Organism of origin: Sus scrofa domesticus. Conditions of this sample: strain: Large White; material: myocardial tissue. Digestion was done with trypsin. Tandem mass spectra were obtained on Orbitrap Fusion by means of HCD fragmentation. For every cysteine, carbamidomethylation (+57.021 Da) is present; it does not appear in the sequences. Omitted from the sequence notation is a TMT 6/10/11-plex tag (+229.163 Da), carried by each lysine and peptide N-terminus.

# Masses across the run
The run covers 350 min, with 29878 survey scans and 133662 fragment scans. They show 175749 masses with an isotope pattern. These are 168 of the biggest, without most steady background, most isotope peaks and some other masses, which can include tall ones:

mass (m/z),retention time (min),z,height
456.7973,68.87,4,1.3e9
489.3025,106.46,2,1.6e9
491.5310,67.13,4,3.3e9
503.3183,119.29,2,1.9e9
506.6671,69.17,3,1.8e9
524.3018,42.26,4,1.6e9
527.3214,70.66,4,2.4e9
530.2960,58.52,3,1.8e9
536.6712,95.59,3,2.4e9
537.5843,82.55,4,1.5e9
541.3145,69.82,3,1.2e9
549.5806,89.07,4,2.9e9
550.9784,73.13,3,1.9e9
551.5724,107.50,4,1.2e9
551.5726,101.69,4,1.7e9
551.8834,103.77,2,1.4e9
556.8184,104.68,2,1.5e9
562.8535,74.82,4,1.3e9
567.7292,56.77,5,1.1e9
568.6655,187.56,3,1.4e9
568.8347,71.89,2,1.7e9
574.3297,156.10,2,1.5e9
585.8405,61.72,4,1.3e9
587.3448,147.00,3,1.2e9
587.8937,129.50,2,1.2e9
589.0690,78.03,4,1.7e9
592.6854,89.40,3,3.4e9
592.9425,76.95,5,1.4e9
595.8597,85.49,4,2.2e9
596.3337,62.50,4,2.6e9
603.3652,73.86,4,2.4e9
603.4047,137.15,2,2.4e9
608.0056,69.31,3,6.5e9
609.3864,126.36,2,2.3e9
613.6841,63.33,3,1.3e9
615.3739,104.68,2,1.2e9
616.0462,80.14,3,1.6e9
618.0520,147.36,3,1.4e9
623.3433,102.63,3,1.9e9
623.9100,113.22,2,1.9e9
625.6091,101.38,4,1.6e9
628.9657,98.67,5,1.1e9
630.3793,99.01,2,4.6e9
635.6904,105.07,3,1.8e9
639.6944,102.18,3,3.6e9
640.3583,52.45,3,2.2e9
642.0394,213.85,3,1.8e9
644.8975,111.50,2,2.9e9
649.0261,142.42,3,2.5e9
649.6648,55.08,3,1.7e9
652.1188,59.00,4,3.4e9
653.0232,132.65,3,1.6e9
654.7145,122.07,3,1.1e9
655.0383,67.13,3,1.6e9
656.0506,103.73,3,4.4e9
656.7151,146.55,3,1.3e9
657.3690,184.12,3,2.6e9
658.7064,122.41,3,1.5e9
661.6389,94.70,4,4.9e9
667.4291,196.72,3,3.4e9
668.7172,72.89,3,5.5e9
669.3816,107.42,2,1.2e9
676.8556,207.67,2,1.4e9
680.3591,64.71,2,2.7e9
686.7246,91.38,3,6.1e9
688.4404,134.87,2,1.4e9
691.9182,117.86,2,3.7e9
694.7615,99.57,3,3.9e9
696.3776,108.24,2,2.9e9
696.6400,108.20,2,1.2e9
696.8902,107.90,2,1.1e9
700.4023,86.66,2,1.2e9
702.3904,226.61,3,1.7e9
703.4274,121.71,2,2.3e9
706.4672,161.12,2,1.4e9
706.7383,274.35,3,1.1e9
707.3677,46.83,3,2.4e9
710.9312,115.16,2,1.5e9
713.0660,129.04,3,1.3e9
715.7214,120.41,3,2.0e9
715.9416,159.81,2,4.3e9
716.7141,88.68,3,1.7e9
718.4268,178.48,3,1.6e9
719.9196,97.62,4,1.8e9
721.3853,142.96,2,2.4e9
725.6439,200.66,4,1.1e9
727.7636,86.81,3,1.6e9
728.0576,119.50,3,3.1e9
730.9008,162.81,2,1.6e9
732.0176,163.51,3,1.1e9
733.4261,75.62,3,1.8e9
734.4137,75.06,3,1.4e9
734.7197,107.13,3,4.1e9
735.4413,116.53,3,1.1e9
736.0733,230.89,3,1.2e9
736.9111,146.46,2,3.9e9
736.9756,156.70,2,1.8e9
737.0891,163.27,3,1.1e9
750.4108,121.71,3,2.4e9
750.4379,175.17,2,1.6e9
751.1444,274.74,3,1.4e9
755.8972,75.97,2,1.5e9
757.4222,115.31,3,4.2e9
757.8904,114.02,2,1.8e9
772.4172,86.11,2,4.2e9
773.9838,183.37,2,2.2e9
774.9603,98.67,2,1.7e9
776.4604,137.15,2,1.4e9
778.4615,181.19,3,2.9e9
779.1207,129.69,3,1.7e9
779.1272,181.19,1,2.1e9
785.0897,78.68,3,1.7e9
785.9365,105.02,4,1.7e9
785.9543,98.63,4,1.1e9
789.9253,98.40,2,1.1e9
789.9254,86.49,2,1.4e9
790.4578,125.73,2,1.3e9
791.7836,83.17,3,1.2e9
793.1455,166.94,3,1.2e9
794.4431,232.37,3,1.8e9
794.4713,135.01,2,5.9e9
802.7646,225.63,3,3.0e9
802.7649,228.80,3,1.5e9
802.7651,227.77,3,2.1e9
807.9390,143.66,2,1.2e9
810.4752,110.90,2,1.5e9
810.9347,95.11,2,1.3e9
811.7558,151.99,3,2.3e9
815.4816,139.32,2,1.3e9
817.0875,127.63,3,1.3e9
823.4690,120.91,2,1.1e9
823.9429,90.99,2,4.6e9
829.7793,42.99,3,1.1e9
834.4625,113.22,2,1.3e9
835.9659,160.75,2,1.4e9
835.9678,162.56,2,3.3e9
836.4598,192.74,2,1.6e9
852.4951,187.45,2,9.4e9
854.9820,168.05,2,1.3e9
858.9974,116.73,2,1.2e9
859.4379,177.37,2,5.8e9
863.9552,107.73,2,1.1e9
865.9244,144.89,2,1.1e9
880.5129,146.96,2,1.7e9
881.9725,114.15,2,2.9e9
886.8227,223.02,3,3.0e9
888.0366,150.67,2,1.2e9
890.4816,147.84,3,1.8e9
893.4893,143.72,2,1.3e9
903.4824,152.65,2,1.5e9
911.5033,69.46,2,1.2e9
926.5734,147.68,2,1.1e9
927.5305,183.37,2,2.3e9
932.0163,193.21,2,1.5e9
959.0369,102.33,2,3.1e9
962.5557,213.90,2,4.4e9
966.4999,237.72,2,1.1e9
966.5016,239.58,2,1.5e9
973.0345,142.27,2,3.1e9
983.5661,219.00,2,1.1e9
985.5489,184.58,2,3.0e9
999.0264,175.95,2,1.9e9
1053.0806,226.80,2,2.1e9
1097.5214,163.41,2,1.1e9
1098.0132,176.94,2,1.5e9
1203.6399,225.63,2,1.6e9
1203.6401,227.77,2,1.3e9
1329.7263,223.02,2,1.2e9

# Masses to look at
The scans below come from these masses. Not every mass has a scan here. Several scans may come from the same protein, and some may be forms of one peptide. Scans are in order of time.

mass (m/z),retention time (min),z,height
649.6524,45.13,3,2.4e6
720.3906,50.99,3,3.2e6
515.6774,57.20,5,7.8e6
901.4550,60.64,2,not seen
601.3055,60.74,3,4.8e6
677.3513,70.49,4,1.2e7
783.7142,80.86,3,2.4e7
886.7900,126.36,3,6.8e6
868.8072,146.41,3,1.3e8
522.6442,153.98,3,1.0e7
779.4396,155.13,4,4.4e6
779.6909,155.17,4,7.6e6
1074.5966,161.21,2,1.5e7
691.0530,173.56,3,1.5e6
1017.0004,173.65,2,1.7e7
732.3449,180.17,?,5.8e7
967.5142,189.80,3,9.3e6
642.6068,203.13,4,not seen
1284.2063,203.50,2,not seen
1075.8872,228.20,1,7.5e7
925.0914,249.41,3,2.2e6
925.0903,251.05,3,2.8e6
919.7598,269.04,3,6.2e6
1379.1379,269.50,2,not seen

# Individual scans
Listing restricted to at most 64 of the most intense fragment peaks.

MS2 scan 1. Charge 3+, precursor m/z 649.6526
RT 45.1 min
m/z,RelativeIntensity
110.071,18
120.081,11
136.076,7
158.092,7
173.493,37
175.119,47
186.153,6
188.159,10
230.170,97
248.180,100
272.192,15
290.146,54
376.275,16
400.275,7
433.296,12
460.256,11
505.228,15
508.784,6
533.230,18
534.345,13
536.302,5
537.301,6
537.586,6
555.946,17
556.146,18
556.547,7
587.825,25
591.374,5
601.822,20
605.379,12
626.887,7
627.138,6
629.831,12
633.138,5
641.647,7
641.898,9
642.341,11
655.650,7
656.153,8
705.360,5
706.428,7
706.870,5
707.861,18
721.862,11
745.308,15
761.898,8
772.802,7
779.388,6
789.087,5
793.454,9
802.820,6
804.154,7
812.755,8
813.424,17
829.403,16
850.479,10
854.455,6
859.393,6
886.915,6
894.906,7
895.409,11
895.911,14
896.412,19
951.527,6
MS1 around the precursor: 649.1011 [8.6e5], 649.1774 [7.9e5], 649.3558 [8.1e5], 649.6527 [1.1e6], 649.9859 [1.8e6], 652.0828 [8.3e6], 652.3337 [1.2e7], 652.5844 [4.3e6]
Proposed peptides: {"CDKGPWPDQDDR": "99%"}
What each peak is: intact tag at 230.170, y2 at 290.146, y1 at 175.119, b6 2+ at 601.822, b8 2+ at 707.861, y4 at 533.230, b10 2+ at 829.403, y6 at 745.308, b2 at 505.228, b4 2+ at 460.256, y10 2+ at 721.862, y1-NH3 at 158.092, b11 2+ at 886.915, b5 2+ at 508.784

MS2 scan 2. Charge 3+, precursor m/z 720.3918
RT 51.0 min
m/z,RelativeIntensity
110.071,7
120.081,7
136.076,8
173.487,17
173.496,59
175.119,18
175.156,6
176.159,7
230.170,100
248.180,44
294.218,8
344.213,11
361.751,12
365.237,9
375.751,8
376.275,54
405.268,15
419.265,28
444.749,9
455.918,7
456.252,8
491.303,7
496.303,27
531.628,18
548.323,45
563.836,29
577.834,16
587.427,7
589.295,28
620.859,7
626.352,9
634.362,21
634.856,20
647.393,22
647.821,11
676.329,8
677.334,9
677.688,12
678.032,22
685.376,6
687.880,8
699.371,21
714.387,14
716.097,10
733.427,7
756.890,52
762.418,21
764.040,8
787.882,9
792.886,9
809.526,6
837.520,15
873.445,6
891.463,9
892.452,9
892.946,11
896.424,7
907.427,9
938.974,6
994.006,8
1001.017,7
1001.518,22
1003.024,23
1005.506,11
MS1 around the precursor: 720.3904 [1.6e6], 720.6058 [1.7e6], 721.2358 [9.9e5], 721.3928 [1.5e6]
Proposed peptides: {"KYSPGYNEDVGDK": "99%"}
What each peak is: intact tag at 230.170, y1 at 376.275, b9 2+ at 756.890, y3 at 548.323, b3 2+ at 419.265, b5 2+ at 496.303, y4 at 647.393, b8 2+ at 699.371, y5 at 762.418, b7 2+ at 634.856, b6 2+ at 577.834, b3 at 837.520, parent-H2O 3+ at 714.387, b12 2+ iso1 at 892.946, y7 at 1005.506, y6 at 891.463, b12 2+ at 892.452, b1 2+ at 294.218, Y immonium at 136.076, b2 2+ at 375.751, b1 at 587.427, y2 at 491.303, y6-H2O at 873.445, a3 at 809.526

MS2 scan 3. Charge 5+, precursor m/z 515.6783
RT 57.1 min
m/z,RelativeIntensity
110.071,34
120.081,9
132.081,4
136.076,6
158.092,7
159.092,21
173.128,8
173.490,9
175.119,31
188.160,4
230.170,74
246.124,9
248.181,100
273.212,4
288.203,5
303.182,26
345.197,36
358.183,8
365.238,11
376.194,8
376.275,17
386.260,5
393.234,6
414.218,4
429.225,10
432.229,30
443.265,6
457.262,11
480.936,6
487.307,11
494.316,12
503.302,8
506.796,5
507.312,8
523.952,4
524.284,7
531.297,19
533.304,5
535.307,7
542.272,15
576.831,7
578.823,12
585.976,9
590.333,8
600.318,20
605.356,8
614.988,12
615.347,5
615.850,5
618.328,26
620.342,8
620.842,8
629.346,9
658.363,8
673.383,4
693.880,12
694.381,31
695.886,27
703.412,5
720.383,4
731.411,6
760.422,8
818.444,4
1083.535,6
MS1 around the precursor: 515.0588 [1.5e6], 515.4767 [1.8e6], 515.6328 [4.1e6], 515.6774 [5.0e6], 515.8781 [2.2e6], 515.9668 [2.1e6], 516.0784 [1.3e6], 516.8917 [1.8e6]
Proposed peptides: unassigned

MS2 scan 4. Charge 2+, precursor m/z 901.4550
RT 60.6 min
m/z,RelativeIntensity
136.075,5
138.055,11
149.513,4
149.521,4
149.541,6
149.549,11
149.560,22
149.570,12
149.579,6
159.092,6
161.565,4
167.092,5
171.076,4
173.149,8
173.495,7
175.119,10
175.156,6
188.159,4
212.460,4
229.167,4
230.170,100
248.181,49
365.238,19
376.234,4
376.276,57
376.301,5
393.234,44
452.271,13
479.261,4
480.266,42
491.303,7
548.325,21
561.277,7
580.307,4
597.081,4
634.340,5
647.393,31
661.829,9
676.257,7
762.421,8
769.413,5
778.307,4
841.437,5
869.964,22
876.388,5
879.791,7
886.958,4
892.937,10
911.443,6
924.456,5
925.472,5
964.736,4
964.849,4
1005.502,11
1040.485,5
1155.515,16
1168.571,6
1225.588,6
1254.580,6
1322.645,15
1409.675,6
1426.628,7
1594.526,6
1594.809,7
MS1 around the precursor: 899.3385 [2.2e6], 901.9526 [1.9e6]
Against scan 2, the neutral mass is about 357.26 Da lighter. The peaks in common include that scan's y1, y2, y3, y4, y5 and y7. Shifted by that mass: scan 2's b3 to 480.266 (b2 here).
Proposed peptides: {"YSPGYNEDVGDK": "99%"}
What each peak is: intact tag at 230.170, y1 at 376.276, b1 at 393.234, b2 at 480.266, y4 at 647.393, y3 at 548.325, a1 at 365.238, b8 at 1155.515, y10 at 1322.645, a2 at 452.271, y7 at 1005.502, parent-NH3 2+ at 892.937, y10 2+ at 661.829, y5 at 762.421, int. PGYNED at 676.257, b11 at 1426.628, y2 at 491.303, y9 at 1225.588, b6 at 911.443, b9 at 1254.580, y11 at 1409.675, y8 at 1168.571, b4 at 634.340, Y immonium at 136.075, b7 at 1040.485

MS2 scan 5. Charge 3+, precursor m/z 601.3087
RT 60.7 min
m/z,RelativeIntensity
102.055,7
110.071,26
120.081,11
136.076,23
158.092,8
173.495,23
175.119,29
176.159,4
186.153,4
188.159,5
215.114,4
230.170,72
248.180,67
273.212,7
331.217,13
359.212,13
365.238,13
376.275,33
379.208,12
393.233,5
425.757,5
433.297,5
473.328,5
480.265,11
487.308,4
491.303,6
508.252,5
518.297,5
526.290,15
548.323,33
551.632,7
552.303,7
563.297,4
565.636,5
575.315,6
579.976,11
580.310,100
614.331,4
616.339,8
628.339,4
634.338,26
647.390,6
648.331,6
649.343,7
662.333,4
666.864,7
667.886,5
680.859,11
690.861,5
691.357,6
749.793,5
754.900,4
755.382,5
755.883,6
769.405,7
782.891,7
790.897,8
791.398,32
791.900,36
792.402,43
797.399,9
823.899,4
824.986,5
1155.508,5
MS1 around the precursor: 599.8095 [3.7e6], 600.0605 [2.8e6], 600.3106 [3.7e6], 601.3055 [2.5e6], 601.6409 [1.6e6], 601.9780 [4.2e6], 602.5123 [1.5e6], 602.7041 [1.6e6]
Same neutral mass as scan 4, in a different charge state and at about the same time. The peaks in common include that scan's b1, b2, b4, b8, y1, y2, y3 and y4.
Proposed peptides: {"YSPGYNEDVGDK": "90%"}
What each peak is: intact tag at 230.170, y3 at 548.323, y1 at 376.275, b4 at 634.338, Y immonium at 136.076, a1 at 365.238, b2 at 480.265, b5 at 797.399, a5 at 769.405, E immonium at 102.055, y2 at 491.303, y4 at 647.390, b1 at 393.233, b8 at 1155.508

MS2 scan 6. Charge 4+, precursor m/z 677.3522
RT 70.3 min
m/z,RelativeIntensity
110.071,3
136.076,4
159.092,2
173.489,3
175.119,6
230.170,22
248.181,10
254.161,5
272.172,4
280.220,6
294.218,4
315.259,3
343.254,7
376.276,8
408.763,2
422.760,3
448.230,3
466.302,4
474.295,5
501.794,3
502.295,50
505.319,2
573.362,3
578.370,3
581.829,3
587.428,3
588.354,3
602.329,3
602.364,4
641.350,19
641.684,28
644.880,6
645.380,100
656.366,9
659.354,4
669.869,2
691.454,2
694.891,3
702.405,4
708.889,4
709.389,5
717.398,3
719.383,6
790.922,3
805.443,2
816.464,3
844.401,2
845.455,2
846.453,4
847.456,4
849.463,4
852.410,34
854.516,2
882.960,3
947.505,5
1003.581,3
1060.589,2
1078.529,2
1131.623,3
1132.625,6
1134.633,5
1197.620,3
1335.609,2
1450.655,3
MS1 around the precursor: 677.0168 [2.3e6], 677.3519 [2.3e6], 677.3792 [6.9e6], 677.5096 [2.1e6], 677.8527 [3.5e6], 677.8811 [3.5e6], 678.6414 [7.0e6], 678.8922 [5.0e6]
Proposed peptides: {"KEATDPRPYEAENAVESWR": "90%"}
What each peak is: b5 2+ at 502.295, y14 2+ at 852.410, intact tag at 230.170, y1 at 175.119, Y immonium at 136.076, b1 2+ at 294.218, b1 at 587.428, b5 at 1003.581, y3 at 448.230, y12 at 1450.655, y7-NH3 at 844.401, W immonium at 159.092

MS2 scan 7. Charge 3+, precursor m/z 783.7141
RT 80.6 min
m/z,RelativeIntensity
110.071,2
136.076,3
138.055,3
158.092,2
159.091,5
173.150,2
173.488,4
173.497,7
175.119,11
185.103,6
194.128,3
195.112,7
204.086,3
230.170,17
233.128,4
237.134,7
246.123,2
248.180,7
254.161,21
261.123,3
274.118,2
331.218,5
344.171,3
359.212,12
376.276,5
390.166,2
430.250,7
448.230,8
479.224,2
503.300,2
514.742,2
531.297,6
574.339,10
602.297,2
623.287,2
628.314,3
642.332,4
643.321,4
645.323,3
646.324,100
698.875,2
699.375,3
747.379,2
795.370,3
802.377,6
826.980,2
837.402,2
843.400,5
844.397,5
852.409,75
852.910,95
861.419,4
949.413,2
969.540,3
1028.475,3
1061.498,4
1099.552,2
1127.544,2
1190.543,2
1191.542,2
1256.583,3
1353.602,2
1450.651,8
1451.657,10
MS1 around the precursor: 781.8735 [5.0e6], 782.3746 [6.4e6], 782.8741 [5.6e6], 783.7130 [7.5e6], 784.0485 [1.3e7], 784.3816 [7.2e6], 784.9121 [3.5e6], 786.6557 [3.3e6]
Compared with scan 6, this peptide measures about 357.26 Da lighter. Recurring here: scan 6's y1, y3, y12 and y14 2+. Shifted by that mass: that scan's b5 to 646.324 (b4 here).
Proposed peptides: {"EATDPRPYEAENAVESWR": "99%"}
What each peak is: b4 at 646.324, y14 2+ iso1 at 852.910, y14 2+ at 852.409, int. PR at 254.161, intact tag at 230.170, b1 at 359.212, y1 at 175.119, y12 iso1 at 1451.657, y12 at 1450.651, y3 at 448.230, b2 at 430.250, b3 at 531.297, W immonium at 159.091, a1 at 331.218, y7-NH3 at 844.397, int. PRPYE at 643.321, y9 at 1061.498, int. PY-CO at 233.128, y7 at 861.419, y13-NH3 2+ at 795.370, b4-H2O at 628.314, y2-NH3 at 344.171, int. PY at 261.123, Y immonium at 136.076, int. SW at 274.118, int. SW-CO at 246.123, y11 at 1353.602, b13 2+ at 837.402, y6 at 747.379, y10 iso1 at 1191.542, y1-NH3 at 158.092, y10 at 1190.543, int. PYE at 390.166, a3 at 503.300

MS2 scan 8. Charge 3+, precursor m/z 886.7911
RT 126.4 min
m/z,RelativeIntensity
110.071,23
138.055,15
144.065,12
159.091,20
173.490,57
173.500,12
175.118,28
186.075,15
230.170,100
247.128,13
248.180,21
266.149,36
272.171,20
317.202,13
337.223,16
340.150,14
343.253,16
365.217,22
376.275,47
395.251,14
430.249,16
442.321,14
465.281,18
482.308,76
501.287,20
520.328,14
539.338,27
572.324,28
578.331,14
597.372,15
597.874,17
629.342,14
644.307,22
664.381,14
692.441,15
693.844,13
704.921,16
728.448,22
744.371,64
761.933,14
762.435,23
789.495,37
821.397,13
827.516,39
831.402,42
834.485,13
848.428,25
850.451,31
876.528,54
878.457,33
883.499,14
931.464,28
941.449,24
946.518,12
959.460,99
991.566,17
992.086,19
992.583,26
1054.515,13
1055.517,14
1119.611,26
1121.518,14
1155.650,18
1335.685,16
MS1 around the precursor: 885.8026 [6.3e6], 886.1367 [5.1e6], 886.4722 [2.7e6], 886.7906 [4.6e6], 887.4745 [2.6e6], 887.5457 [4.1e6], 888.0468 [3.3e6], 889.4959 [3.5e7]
Proposed peptides: {"AEAAGDSQPPAVSEGADSPPLPPLR": "99%"}
What each peak is: intact tag at 230.170, b8 at 959.460, y4 at 482.308, b6 at 744.371, y8 at 876.528, b7 at 831.402, y7 at 789.495, int. PPA at 266.149, y17 2+ at 850.451, b4 at 572.324, a8 at 931.464, y1 at 175.118, y11 at 1119.611, b8-H2O at 941.449, int. PPAV at 365.217, b3 at 501.287, y4-NH3 at 465.281, y13 at 1335.685, b2 at 430.249, y6 at 692.441, y7 2+ at 395.251, b5 at 629.342

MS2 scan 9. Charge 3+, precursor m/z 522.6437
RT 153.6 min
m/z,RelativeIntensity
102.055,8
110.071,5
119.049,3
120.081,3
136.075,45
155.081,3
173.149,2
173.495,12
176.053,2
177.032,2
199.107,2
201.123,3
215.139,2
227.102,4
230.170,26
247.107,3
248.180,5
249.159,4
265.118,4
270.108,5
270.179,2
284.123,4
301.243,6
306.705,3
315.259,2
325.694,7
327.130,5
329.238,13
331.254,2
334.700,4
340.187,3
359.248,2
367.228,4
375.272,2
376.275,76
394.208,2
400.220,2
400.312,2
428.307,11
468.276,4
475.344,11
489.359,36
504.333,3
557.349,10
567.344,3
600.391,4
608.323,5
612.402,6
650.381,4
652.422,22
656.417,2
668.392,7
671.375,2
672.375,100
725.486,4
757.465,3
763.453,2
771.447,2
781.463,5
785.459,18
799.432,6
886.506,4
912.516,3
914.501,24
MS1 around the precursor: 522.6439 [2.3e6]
Proposed peptides: {"VVEDIEYLK": "99%"}
What each peak is: b4 at 672.375, y1 at 376.275, Y immonium at 136.075, y2 at 489.359, intact tag at 230.170, b6 at 914.501, y3 at 652.422, b5 at 785.459, b1 at 329.238, b2 at 428.307, b3 at 557.349, E immonium at 102.055, a1 at 301.243, y4 at 781.463, a6 at 886.506, a5 at 757.465, y4-H2O at 763.453, a2 at 400.312, y1-NH3 at 359.248

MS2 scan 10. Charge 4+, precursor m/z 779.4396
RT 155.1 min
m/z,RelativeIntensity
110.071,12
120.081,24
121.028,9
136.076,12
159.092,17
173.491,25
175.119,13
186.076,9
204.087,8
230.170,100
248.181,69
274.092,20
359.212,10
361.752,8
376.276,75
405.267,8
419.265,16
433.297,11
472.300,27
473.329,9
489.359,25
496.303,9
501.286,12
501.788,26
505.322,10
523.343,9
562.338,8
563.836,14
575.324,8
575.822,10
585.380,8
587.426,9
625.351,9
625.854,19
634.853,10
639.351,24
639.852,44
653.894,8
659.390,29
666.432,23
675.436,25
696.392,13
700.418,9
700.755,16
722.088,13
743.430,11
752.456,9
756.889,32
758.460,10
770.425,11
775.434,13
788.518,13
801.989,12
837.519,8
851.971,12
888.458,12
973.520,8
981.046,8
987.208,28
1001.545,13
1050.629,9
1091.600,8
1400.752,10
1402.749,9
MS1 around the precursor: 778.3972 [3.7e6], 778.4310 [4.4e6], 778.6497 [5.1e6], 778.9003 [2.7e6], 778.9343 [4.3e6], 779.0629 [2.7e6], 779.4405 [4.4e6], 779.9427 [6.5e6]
Relative to scan 2, the neutral mass is about 955.58 Da heavier. Recurring here: scan 2's b1, b3, b3 2+, b5 2+, b7 2+, b9 2+ and y1.
Proposed peptides: {"KYSPGYNEDVGDKWIWLK": "99%"}
What each peak is: intact tag at 230.170, y1 at 376.276, b9 2+ at 756.889, y3 at 675.436, y2 at 489.359, y6 2+ at 666.432, b7-H2O 2+ at 625.854, W immonium at 159.092, b3 2+ at 419.265, y4 at 788.518, Y immonium at 136.076, y9 2+ at 801.989, b7 2+ at 634.853, y8 2+ at 752.456, b5 2+ at 496.303, b1 at 587.426, b3 at 837.519, y12 2+ at 981.046

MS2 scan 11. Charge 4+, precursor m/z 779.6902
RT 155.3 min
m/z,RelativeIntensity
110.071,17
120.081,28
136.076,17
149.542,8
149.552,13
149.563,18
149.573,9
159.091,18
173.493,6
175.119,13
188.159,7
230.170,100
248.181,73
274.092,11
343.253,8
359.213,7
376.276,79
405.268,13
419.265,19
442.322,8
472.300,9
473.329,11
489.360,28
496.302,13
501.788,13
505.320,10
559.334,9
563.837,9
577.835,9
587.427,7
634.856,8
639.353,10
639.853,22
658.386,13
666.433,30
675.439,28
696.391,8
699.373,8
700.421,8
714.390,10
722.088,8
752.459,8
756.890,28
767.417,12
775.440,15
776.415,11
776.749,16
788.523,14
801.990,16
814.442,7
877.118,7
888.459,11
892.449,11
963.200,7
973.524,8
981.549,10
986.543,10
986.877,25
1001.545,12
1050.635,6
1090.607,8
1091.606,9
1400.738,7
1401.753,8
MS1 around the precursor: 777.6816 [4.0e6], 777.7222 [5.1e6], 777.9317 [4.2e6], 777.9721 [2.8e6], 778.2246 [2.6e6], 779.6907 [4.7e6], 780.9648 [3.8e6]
Proposed peptides: {"KYSPGYNEDVGDKWIWLK selected as M+1": "99%"}
What each peak is: intact tag at 230.170, y1 at 376.276, y6 2+ at 666.433, b9 2+ at 756.890, y2 at 489.360, y3 at 675.439, b3 2+ at 419.265, W immonium at 159.091, Y immonium at 136.076, y9 2+ at 801.990, b14 3+ iso1 at 776.749, y4 at 788.523, b5 2+ at 496.302, b12 2+ at 892.449, b14 3+ at 776.415, b13 3+ at 714.390, b6 2+ at 577.835, b7 2+ at 634.856, y8 2+ at 752.459, b8 2+ at 699.373, b1 at 587.427

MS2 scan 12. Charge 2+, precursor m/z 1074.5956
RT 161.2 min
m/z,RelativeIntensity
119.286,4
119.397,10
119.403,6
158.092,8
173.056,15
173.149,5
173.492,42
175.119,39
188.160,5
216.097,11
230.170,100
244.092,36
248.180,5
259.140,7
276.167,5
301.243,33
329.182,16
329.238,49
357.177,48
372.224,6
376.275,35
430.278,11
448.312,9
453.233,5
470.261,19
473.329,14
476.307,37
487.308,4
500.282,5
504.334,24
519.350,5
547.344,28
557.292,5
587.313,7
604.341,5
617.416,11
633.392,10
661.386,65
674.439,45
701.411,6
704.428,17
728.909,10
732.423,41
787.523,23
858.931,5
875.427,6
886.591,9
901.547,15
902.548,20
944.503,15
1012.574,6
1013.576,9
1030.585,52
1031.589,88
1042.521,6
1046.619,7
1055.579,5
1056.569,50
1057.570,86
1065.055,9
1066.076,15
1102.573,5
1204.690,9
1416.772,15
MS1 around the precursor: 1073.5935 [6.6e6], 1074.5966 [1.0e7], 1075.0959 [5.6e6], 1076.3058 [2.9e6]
Proposed peptides: {"VFANAPDSACVIGLQK": "99%"}
What each peak is: intact tag at 230.170, b4 at 661.386, b1 at 329.238, y4 at 674.439, b5 at 732.423, b2 at 476.307, y1 at 376.275, a1 at 301.243, b3 at 547.344, y2 at 504.334, y5 at 787.523, a5 at 704.428, parent-NH3 2+ at 1066.076, b7 at 944.503, y11 at 1416.772, y3 at 617.416, a4 at 633.392, y9 at 1204.690, a2 at 448.312, y6 at 886.591, y7 at 1046.619, b9 at 1102.573, a3 at 519.350, y2-NH3 at 487.308

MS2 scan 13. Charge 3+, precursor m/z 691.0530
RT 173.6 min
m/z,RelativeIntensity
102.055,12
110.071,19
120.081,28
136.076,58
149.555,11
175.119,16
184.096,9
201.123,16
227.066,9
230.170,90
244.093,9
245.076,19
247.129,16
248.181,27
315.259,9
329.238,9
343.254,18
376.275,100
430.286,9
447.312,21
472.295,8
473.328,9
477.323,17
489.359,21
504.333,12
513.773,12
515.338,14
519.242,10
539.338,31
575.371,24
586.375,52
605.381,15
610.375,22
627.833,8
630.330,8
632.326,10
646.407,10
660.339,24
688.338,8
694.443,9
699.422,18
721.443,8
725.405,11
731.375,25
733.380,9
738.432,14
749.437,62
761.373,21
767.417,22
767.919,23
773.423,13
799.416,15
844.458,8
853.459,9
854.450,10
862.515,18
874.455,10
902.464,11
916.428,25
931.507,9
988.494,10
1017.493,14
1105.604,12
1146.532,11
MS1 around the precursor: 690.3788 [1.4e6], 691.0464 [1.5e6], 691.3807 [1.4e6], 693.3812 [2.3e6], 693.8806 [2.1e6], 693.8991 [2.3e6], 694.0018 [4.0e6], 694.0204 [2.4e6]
Proposed peptides: {"ITAAYLQDIENAYK": "99%"}
What each peak is: y1 at 376.275, intact tag at 230.170, b5 at 749.437, Y immonium at 136.076, b4 at 586.375, y2 at 539.338, y3 at 610.375, b6 at 862.515, b1 at 343.254, b3 at 515.338, b8 at 1105.604, E immonium at 102.055, y5 at 853.459, a1 at 315.259, a5 at 721.443

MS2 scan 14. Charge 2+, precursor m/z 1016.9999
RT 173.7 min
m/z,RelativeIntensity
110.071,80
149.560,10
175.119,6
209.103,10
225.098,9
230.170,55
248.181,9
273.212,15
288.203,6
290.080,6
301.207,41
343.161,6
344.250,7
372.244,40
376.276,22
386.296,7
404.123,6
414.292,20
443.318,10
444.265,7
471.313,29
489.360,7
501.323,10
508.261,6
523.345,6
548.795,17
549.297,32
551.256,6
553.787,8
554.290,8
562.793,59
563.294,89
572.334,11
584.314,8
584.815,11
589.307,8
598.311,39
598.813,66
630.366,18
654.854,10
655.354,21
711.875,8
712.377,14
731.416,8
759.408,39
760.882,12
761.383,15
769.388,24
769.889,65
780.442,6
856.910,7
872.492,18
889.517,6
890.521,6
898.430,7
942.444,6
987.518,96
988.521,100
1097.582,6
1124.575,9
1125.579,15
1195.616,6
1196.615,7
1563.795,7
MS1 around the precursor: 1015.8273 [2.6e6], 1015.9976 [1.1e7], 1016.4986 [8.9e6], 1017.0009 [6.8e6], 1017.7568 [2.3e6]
Proposed peptides: not identified

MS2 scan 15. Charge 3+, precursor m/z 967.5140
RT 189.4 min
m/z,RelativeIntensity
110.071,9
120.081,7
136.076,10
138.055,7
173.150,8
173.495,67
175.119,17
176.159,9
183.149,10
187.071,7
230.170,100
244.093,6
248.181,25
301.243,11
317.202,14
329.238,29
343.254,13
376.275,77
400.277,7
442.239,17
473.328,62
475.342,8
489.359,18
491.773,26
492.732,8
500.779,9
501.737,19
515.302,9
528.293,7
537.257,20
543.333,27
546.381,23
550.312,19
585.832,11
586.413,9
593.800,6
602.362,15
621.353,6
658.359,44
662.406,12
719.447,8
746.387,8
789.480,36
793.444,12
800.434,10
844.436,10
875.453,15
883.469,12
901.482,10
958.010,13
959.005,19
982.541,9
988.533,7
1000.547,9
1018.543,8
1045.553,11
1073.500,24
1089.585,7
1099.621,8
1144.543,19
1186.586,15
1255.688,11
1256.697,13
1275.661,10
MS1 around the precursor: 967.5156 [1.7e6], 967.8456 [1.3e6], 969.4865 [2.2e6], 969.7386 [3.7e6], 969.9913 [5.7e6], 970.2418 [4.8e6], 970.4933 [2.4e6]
Proposed peptides: {"EVAEAATVVAAAEAGAGEDASSQLPK": "90%"}
What each peak is: intact tag at 230.170, y1 at 376.275, y2 at 473.328, b4 at 658.359, b7-H2O at 883.469, b7 at 901.482, b6 at 800.434, y3 at 586.413, b8-H2O at 982.541, b8 at 1000.547, b9 at 1099.621
Probable co-eluting peptide: VVDDWANDGWGLK (2+, m/z 967.01): y2 at 489.359, b3 at 543.333, y3 at 546.381, y5 at 789.480, b5 at 844.436, y8 at 1089.585, b8 at 1144.543, y9 at 1275.661

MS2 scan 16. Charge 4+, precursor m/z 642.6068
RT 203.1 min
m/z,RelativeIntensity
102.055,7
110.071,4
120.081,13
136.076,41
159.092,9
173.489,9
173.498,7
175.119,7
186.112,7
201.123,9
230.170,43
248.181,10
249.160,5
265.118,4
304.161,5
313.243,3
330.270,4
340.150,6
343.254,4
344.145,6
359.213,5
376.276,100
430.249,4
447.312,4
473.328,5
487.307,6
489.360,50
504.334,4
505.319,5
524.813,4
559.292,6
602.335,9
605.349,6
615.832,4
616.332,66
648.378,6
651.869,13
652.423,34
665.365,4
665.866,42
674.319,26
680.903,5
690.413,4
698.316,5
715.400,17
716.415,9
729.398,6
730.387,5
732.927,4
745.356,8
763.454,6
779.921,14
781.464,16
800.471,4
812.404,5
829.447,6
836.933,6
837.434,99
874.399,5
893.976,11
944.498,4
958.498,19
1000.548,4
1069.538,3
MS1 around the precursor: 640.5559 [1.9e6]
Relative to scan 9, this peptide measures about 1001.49 Da heavier. The peaks in common include scan 9's y1, y2, y3 and y4.
Proposed peptides: {"EAEDAEKVVEDIEYLK": "99%"}
What each peak is: y1 at 376.276, b11 2+ at 837.434, b7 2+ at 616.332, y2 at 489.360, intact tag at 230.170, b8 2+ at 665.866, Y immonium at 136.076, y3 at 652.423, b4 at 674.319, b13 2+ at 958.498, b9 2+ at 715.400, y4 at 781.464, b10 2+ at 779.921, b12 2+ at 893.976, b5 at 745.356, E immonium at 102.055, int. EK at 487.307, b3 at 559.292, y4-H2O at 763.454, int. VED at 344.145, b6 at 874.399, b1 at 359.213, b2 at 430.249

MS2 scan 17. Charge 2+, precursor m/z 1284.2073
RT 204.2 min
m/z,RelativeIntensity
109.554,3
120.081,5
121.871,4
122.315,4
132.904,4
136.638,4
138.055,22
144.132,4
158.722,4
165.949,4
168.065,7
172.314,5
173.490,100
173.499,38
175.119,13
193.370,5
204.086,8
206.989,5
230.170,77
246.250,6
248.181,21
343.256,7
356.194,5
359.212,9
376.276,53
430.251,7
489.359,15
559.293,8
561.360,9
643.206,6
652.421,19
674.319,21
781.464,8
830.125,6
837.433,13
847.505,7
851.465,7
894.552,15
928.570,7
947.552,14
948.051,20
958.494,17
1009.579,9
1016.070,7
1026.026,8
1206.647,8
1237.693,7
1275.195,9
The same neutral mass as scan 16, at another charge. Recurring here: that scan's b3, b4, b11 2+, b13 2+, y1, y2, y3 and y4.
Proposed peptides: {"EAEDAEKVVEDIEYLK": "99%"}
What each peak is: intact tag at 230.170, y1 at 376.276, b4 at 674.319, y12 2+ iso1 at 948.051, y3 at 652.421, b13 2+ at 958.494, y2 at 489.359, y5 at 894.552, y12 2+ at 947.552, b11 2+ at 837.433, b1 at 359.212, parent-H2O 2+ at 1275.195, y6 at 1009.579, b3 at 559.293, y4 at 781.464, b2 at 430.251, y10 2+ at 847.505, y8 at 1237.693

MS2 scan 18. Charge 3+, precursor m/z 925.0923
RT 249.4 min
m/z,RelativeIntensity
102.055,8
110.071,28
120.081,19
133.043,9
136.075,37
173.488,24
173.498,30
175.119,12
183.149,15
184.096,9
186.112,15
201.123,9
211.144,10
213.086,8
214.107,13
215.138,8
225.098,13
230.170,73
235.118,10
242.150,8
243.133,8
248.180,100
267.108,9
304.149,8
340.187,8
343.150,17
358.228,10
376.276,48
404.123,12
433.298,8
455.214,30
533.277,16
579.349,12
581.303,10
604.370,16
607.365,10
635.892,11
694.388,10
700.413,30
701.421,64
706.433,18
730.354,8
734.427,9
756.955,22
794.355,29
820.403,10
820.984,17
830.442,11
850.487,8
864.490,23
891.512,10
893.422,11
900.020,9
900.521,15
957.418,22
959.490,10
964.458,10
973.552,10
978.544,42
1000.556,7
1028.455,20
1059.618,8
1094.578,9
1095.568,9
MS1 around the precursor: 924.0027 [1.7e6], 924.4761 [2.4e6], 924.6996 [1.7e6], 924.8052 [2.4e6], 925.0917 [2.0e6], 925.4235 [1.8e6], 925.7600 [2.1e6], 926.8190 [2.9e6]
Proposed peptides: {"TSDM(ox)GGYATCQDFTEAVIGALSHP": "90%"}
What each peak is: intact tag at 230.170, Y immonium at 136.075, b6 at 794.355, H immonium at 110.071, y9 at 864.490, b7 at 957.418, b8 at 1028.455, F immonium at 120.081, b3 at 533.277, b7-CH4SO at 893.422, b8-CH4SO at 964.458, y7 at 694.388, y6 at 581.303, y2-H2O at 235.118, C(cam) immonium at 133.043, y11 at 1094.578, E immonium at 102.055, b6-CH4SO at 730.354

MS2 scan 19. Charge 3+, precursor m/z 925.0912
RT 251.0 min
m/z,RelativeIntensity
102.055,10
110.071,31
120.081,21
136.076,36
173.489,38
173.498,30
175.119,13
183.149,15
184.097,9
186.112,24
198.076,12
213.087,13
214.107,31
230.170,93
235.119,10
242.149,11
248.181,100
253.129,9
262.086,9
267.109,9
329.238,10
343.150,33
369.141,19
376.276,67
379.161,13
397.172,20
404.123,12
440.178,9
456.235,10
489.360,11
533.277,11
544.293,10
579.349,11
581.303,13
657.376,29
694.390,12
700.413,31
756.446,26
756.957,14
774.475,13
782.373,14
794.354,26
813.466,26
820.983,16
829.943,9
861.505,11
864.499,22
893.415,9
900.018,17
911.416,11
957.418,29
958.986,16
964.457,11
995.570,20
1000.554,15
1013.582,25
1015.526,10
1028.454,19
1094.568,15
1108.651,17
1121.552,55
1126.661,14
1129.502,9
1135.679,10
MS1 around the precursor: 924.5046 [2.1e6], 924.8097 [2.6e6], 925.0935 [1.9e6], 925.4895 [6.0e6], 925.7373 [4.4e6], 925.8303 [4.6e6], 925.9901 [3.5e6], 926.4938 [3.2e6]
Same precursor as scan 18, but 2 min later. Shared peaks include that scan's b3, b6, b7, b8, y6, y7 and y9.
Proposed peptides: {"TSDM(ox)GGYATCQDFTEAVIGALSHP": "90%"}
What each peak is: intact tag at 230.170, Y immonium at 136.076, H immonium at 110.071, b7 at 957.418, b6 at 794.354, y9 at 864.499, F immonium at 120.081, b8 at 1028.454, y6 at 581.303, y7 at 694.390, b3 at 533.277, b8-CH4SO at 964.457, E immonium at 102.055, y2-H2O at 235.119, y2 at 253.129, b7-CH4SO at 893.415, b9 at 1129.502

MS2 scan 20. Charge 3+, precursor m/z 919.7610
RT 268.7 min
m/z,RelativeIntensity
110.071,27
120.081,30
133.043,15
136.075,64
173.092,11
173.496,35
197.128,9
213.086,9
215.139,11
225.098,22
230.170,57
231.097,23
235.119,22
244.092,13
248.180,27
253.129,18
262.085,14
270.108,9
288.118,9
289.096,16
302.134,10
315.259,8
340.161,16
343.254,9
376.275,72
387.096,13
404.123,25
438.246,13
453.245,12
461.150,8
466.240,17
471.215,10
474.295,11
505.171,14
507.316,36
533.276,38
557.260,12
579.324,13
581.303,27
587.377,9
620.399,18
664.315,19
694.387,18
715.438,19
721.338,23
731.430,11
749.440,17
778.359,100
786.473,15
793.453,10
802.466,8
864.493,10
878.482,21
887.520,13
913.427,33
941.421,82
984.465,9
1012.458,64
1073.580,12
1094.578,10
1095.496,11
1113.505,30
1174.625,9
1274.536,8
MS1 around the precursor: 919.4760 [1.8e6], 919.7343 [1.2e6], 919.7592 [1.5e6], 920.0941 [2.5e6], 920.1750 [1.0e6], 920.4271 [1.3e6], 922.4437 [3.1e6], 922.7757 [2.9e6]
Against scan 19, the neutral mass is about 15.99 Da lighter. Shared peaks include that scan's b3, y2, y6, y7 and y9. Moved by the same mass: scan 19's b6 to 778.359, b7 to 941.421, b8 to 1012.458, b9 to 1113.505.
Proposed peptides: {"TSDMGGYATCQDFTEAVIGALSHP": "99%"}
What each peak is: b6 at 778.359, b7 at 941.421, Y immonium at 136.075, b8 at 1012.458, intact tag at 230.170, b3 at 533.276, a7 at 913.427, F immonium at 120.081, b9 at 1113.505, y6 at 581.303, H immonium at 110.071, int. CQD at 404.123, b5 at 721.338, int. TE at 231.097, y2-H2O at 235.119, int. SH at 225.098, b4 at 664.315, y7 at 694.387, y2 at 253.129, int. CQ at 289.096, y3 at 340.161, C(cam) immonium at 133.043, int. TC at 262.085, int. TCQD at 505.171, int. QD at 244.092, y4 at 453.245, b9-H2O at 1095.496, int. AT at 173.092, int. TEA at 302.134, y8 at 793.453, y9 at 864.493, y11 at 1094.578, a8 at 984.465, int. TE-H2O at 213.086

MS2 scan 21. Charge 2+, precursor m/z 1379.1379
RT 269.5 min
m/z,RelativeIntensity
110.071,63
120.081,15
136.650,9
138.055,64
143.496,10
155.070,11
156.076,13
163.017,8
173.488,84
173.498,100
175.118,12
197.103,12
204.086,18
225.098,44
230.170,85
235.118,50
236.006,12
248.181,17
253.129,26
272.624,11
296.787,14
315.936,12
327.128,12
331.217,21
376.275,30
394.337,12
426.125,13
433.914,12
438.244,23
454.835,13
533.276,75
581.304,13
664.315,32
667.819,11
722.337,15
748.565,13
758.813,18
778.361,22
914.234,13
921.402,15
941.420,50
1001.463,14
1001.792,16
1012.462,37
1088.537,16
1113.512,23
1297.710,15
Same neutral mass as scan 20, at another charge. The peaks in common include scan 20's b3, b4, b6, b7, b8, b9, y2 and y6.
Proposed peptides: {"TSDMGGYATCQDFTEAVIGALSHP": "90%"}
What each peak is: intact tag at 230.170, b3 at 533.276, H immonium at 110.071, y2-H2O at 235.118, b7 at 941.420, b8 at 1012.462, b4 at 664.315, y2 at 253.129, b9 at 1113.512, b6 at 778.361, b1 at 331.217, F immonium at 120.081, y6 at 581.304

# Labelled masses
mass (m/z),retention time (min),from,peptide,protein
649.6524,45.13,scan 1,CDKGPWPDQDDR,"NADH dehydrogenase [ubiquinone] 1 alpha subcomplex subunit 10, mitochondrial (A0A480VND1)"
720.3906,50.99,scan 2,KYSPGYNEDVGDK,"NADH dehydrogenase [ubiquinone] 1 alpha subcomplex subunit 10, mitochondrial (A0A480VND1)"
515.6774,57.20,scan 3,unknown,-
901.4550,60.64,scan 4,YSPGYNEDVGDK,"NADH dehydrogenase [ubiquinone] 1 alpha subcomplex subunit 10, mitochondrial (A0A480VND1)"
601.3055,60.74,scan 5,YSPGYNEDVGDK,"NADH dehydrogenase [ubiquinone] 1 alpha subcomplex subunit 10, mitochondrial (A0A480VND1)"
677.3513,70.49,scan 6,KEATDPRPYEAENAVESWR,CAPZA2
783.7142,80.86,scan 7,EATDPRPYEAENAVESWR,CAPZA2
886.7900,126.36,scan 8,AEAAGDSQPPAVSEGADSPPLPPLR,VAT1
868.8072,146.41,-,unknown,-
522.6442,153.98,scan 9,VVEDIEYLK,"NADH dehydrogenase [ubiquinone] 1 alpha subcomplex subunit 10, mitochondrial (A0A480VND1)"
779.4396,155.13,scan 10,KYSPGYNEDVGDKWIWLK,"NADH dehydrogenase [ubiquinone] 1 alpha subcomplex subunit 10, mitochondrial (A0A480VND1)"
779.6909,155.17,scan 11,KYSPGYNEDVGDKWIWLK selected as M+1,"NADH dehydrogenase [ubiquinone] 1 alpha subcomplex subunit 10, mitochondrial (A0A480VND1)"
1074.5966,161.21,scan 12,VFANAPDSACVIGLQK,6-phosphofructokinase type B (A0A8D0P2C7)
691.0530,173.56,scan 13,ITAAYLQDIENAYK,"NADH dehydrogenase [ubiquinone] 1 alpha subcomplex subunit 10, mitochondrial (A0A480VND1)"
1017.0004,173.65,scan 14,unknown,-
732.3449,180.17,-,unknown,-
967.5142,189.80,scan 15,EVAEAATVVAAAEAGAGEDASSQLPK,VAT1
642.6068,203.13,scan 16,EAEDAEKVVEDIEYLK,"NADH dehydrogenase [ubiquinone] 1 alpha subcomplex subunit 10, mitochondrial (A0A480VND1)"
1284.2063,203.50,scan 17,EAEDAEKVVEDIEYLK,"NADH dehydrogenase [ubiquinone] 1 alpha subcomplex subunit 10, mitochondrial (A0A480VND1)"
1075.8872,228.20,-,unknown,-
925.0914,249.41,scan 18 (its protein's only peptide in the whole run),TSDM(ox)GGYATCQDFTEAVIGALSHP,IDH3B (rests on one peptide)
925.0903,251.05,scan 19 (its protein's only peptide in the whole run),TSDM(ox)GGYATCQDFTEAVIGALSHP,IDH3B (rests on one peptide)
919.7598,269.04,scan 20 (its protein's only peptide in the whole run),TSDMGGYATCQDFTEAVIGALSHP,IDH3B (rests on one peptide)
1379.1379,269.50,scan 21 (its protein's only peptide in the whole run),TSDMGGYATCQDFTEAVIGALSHP,IDH3B (rests on one peptide)

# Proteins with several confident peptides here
- Scans 1, 2, 4, 5, 9, 10, 11, 13, 16 and 17: 7 peptides of NADH dehydrogenase [ubiquinone] 1 alpha subcomplex subunit 10, mitochondrial (A0A480VND1). These scans cover residues 231-244, 264-291 and 340-357 of its 357 residues.
- Scans 6 and 7: 2 peptides of F-actin-capping protein subunit alpha-2 (CAPZA2, Q29221). These scans cover residues 103-121 of its 286 residues.
- Scans 8 and 15: 2 peptides of Synaptic vesicle membrane protein VAT-1 homolog (VAT1, A0A8D0YLH0). These scans cover residues 6-56 of its 400 residues.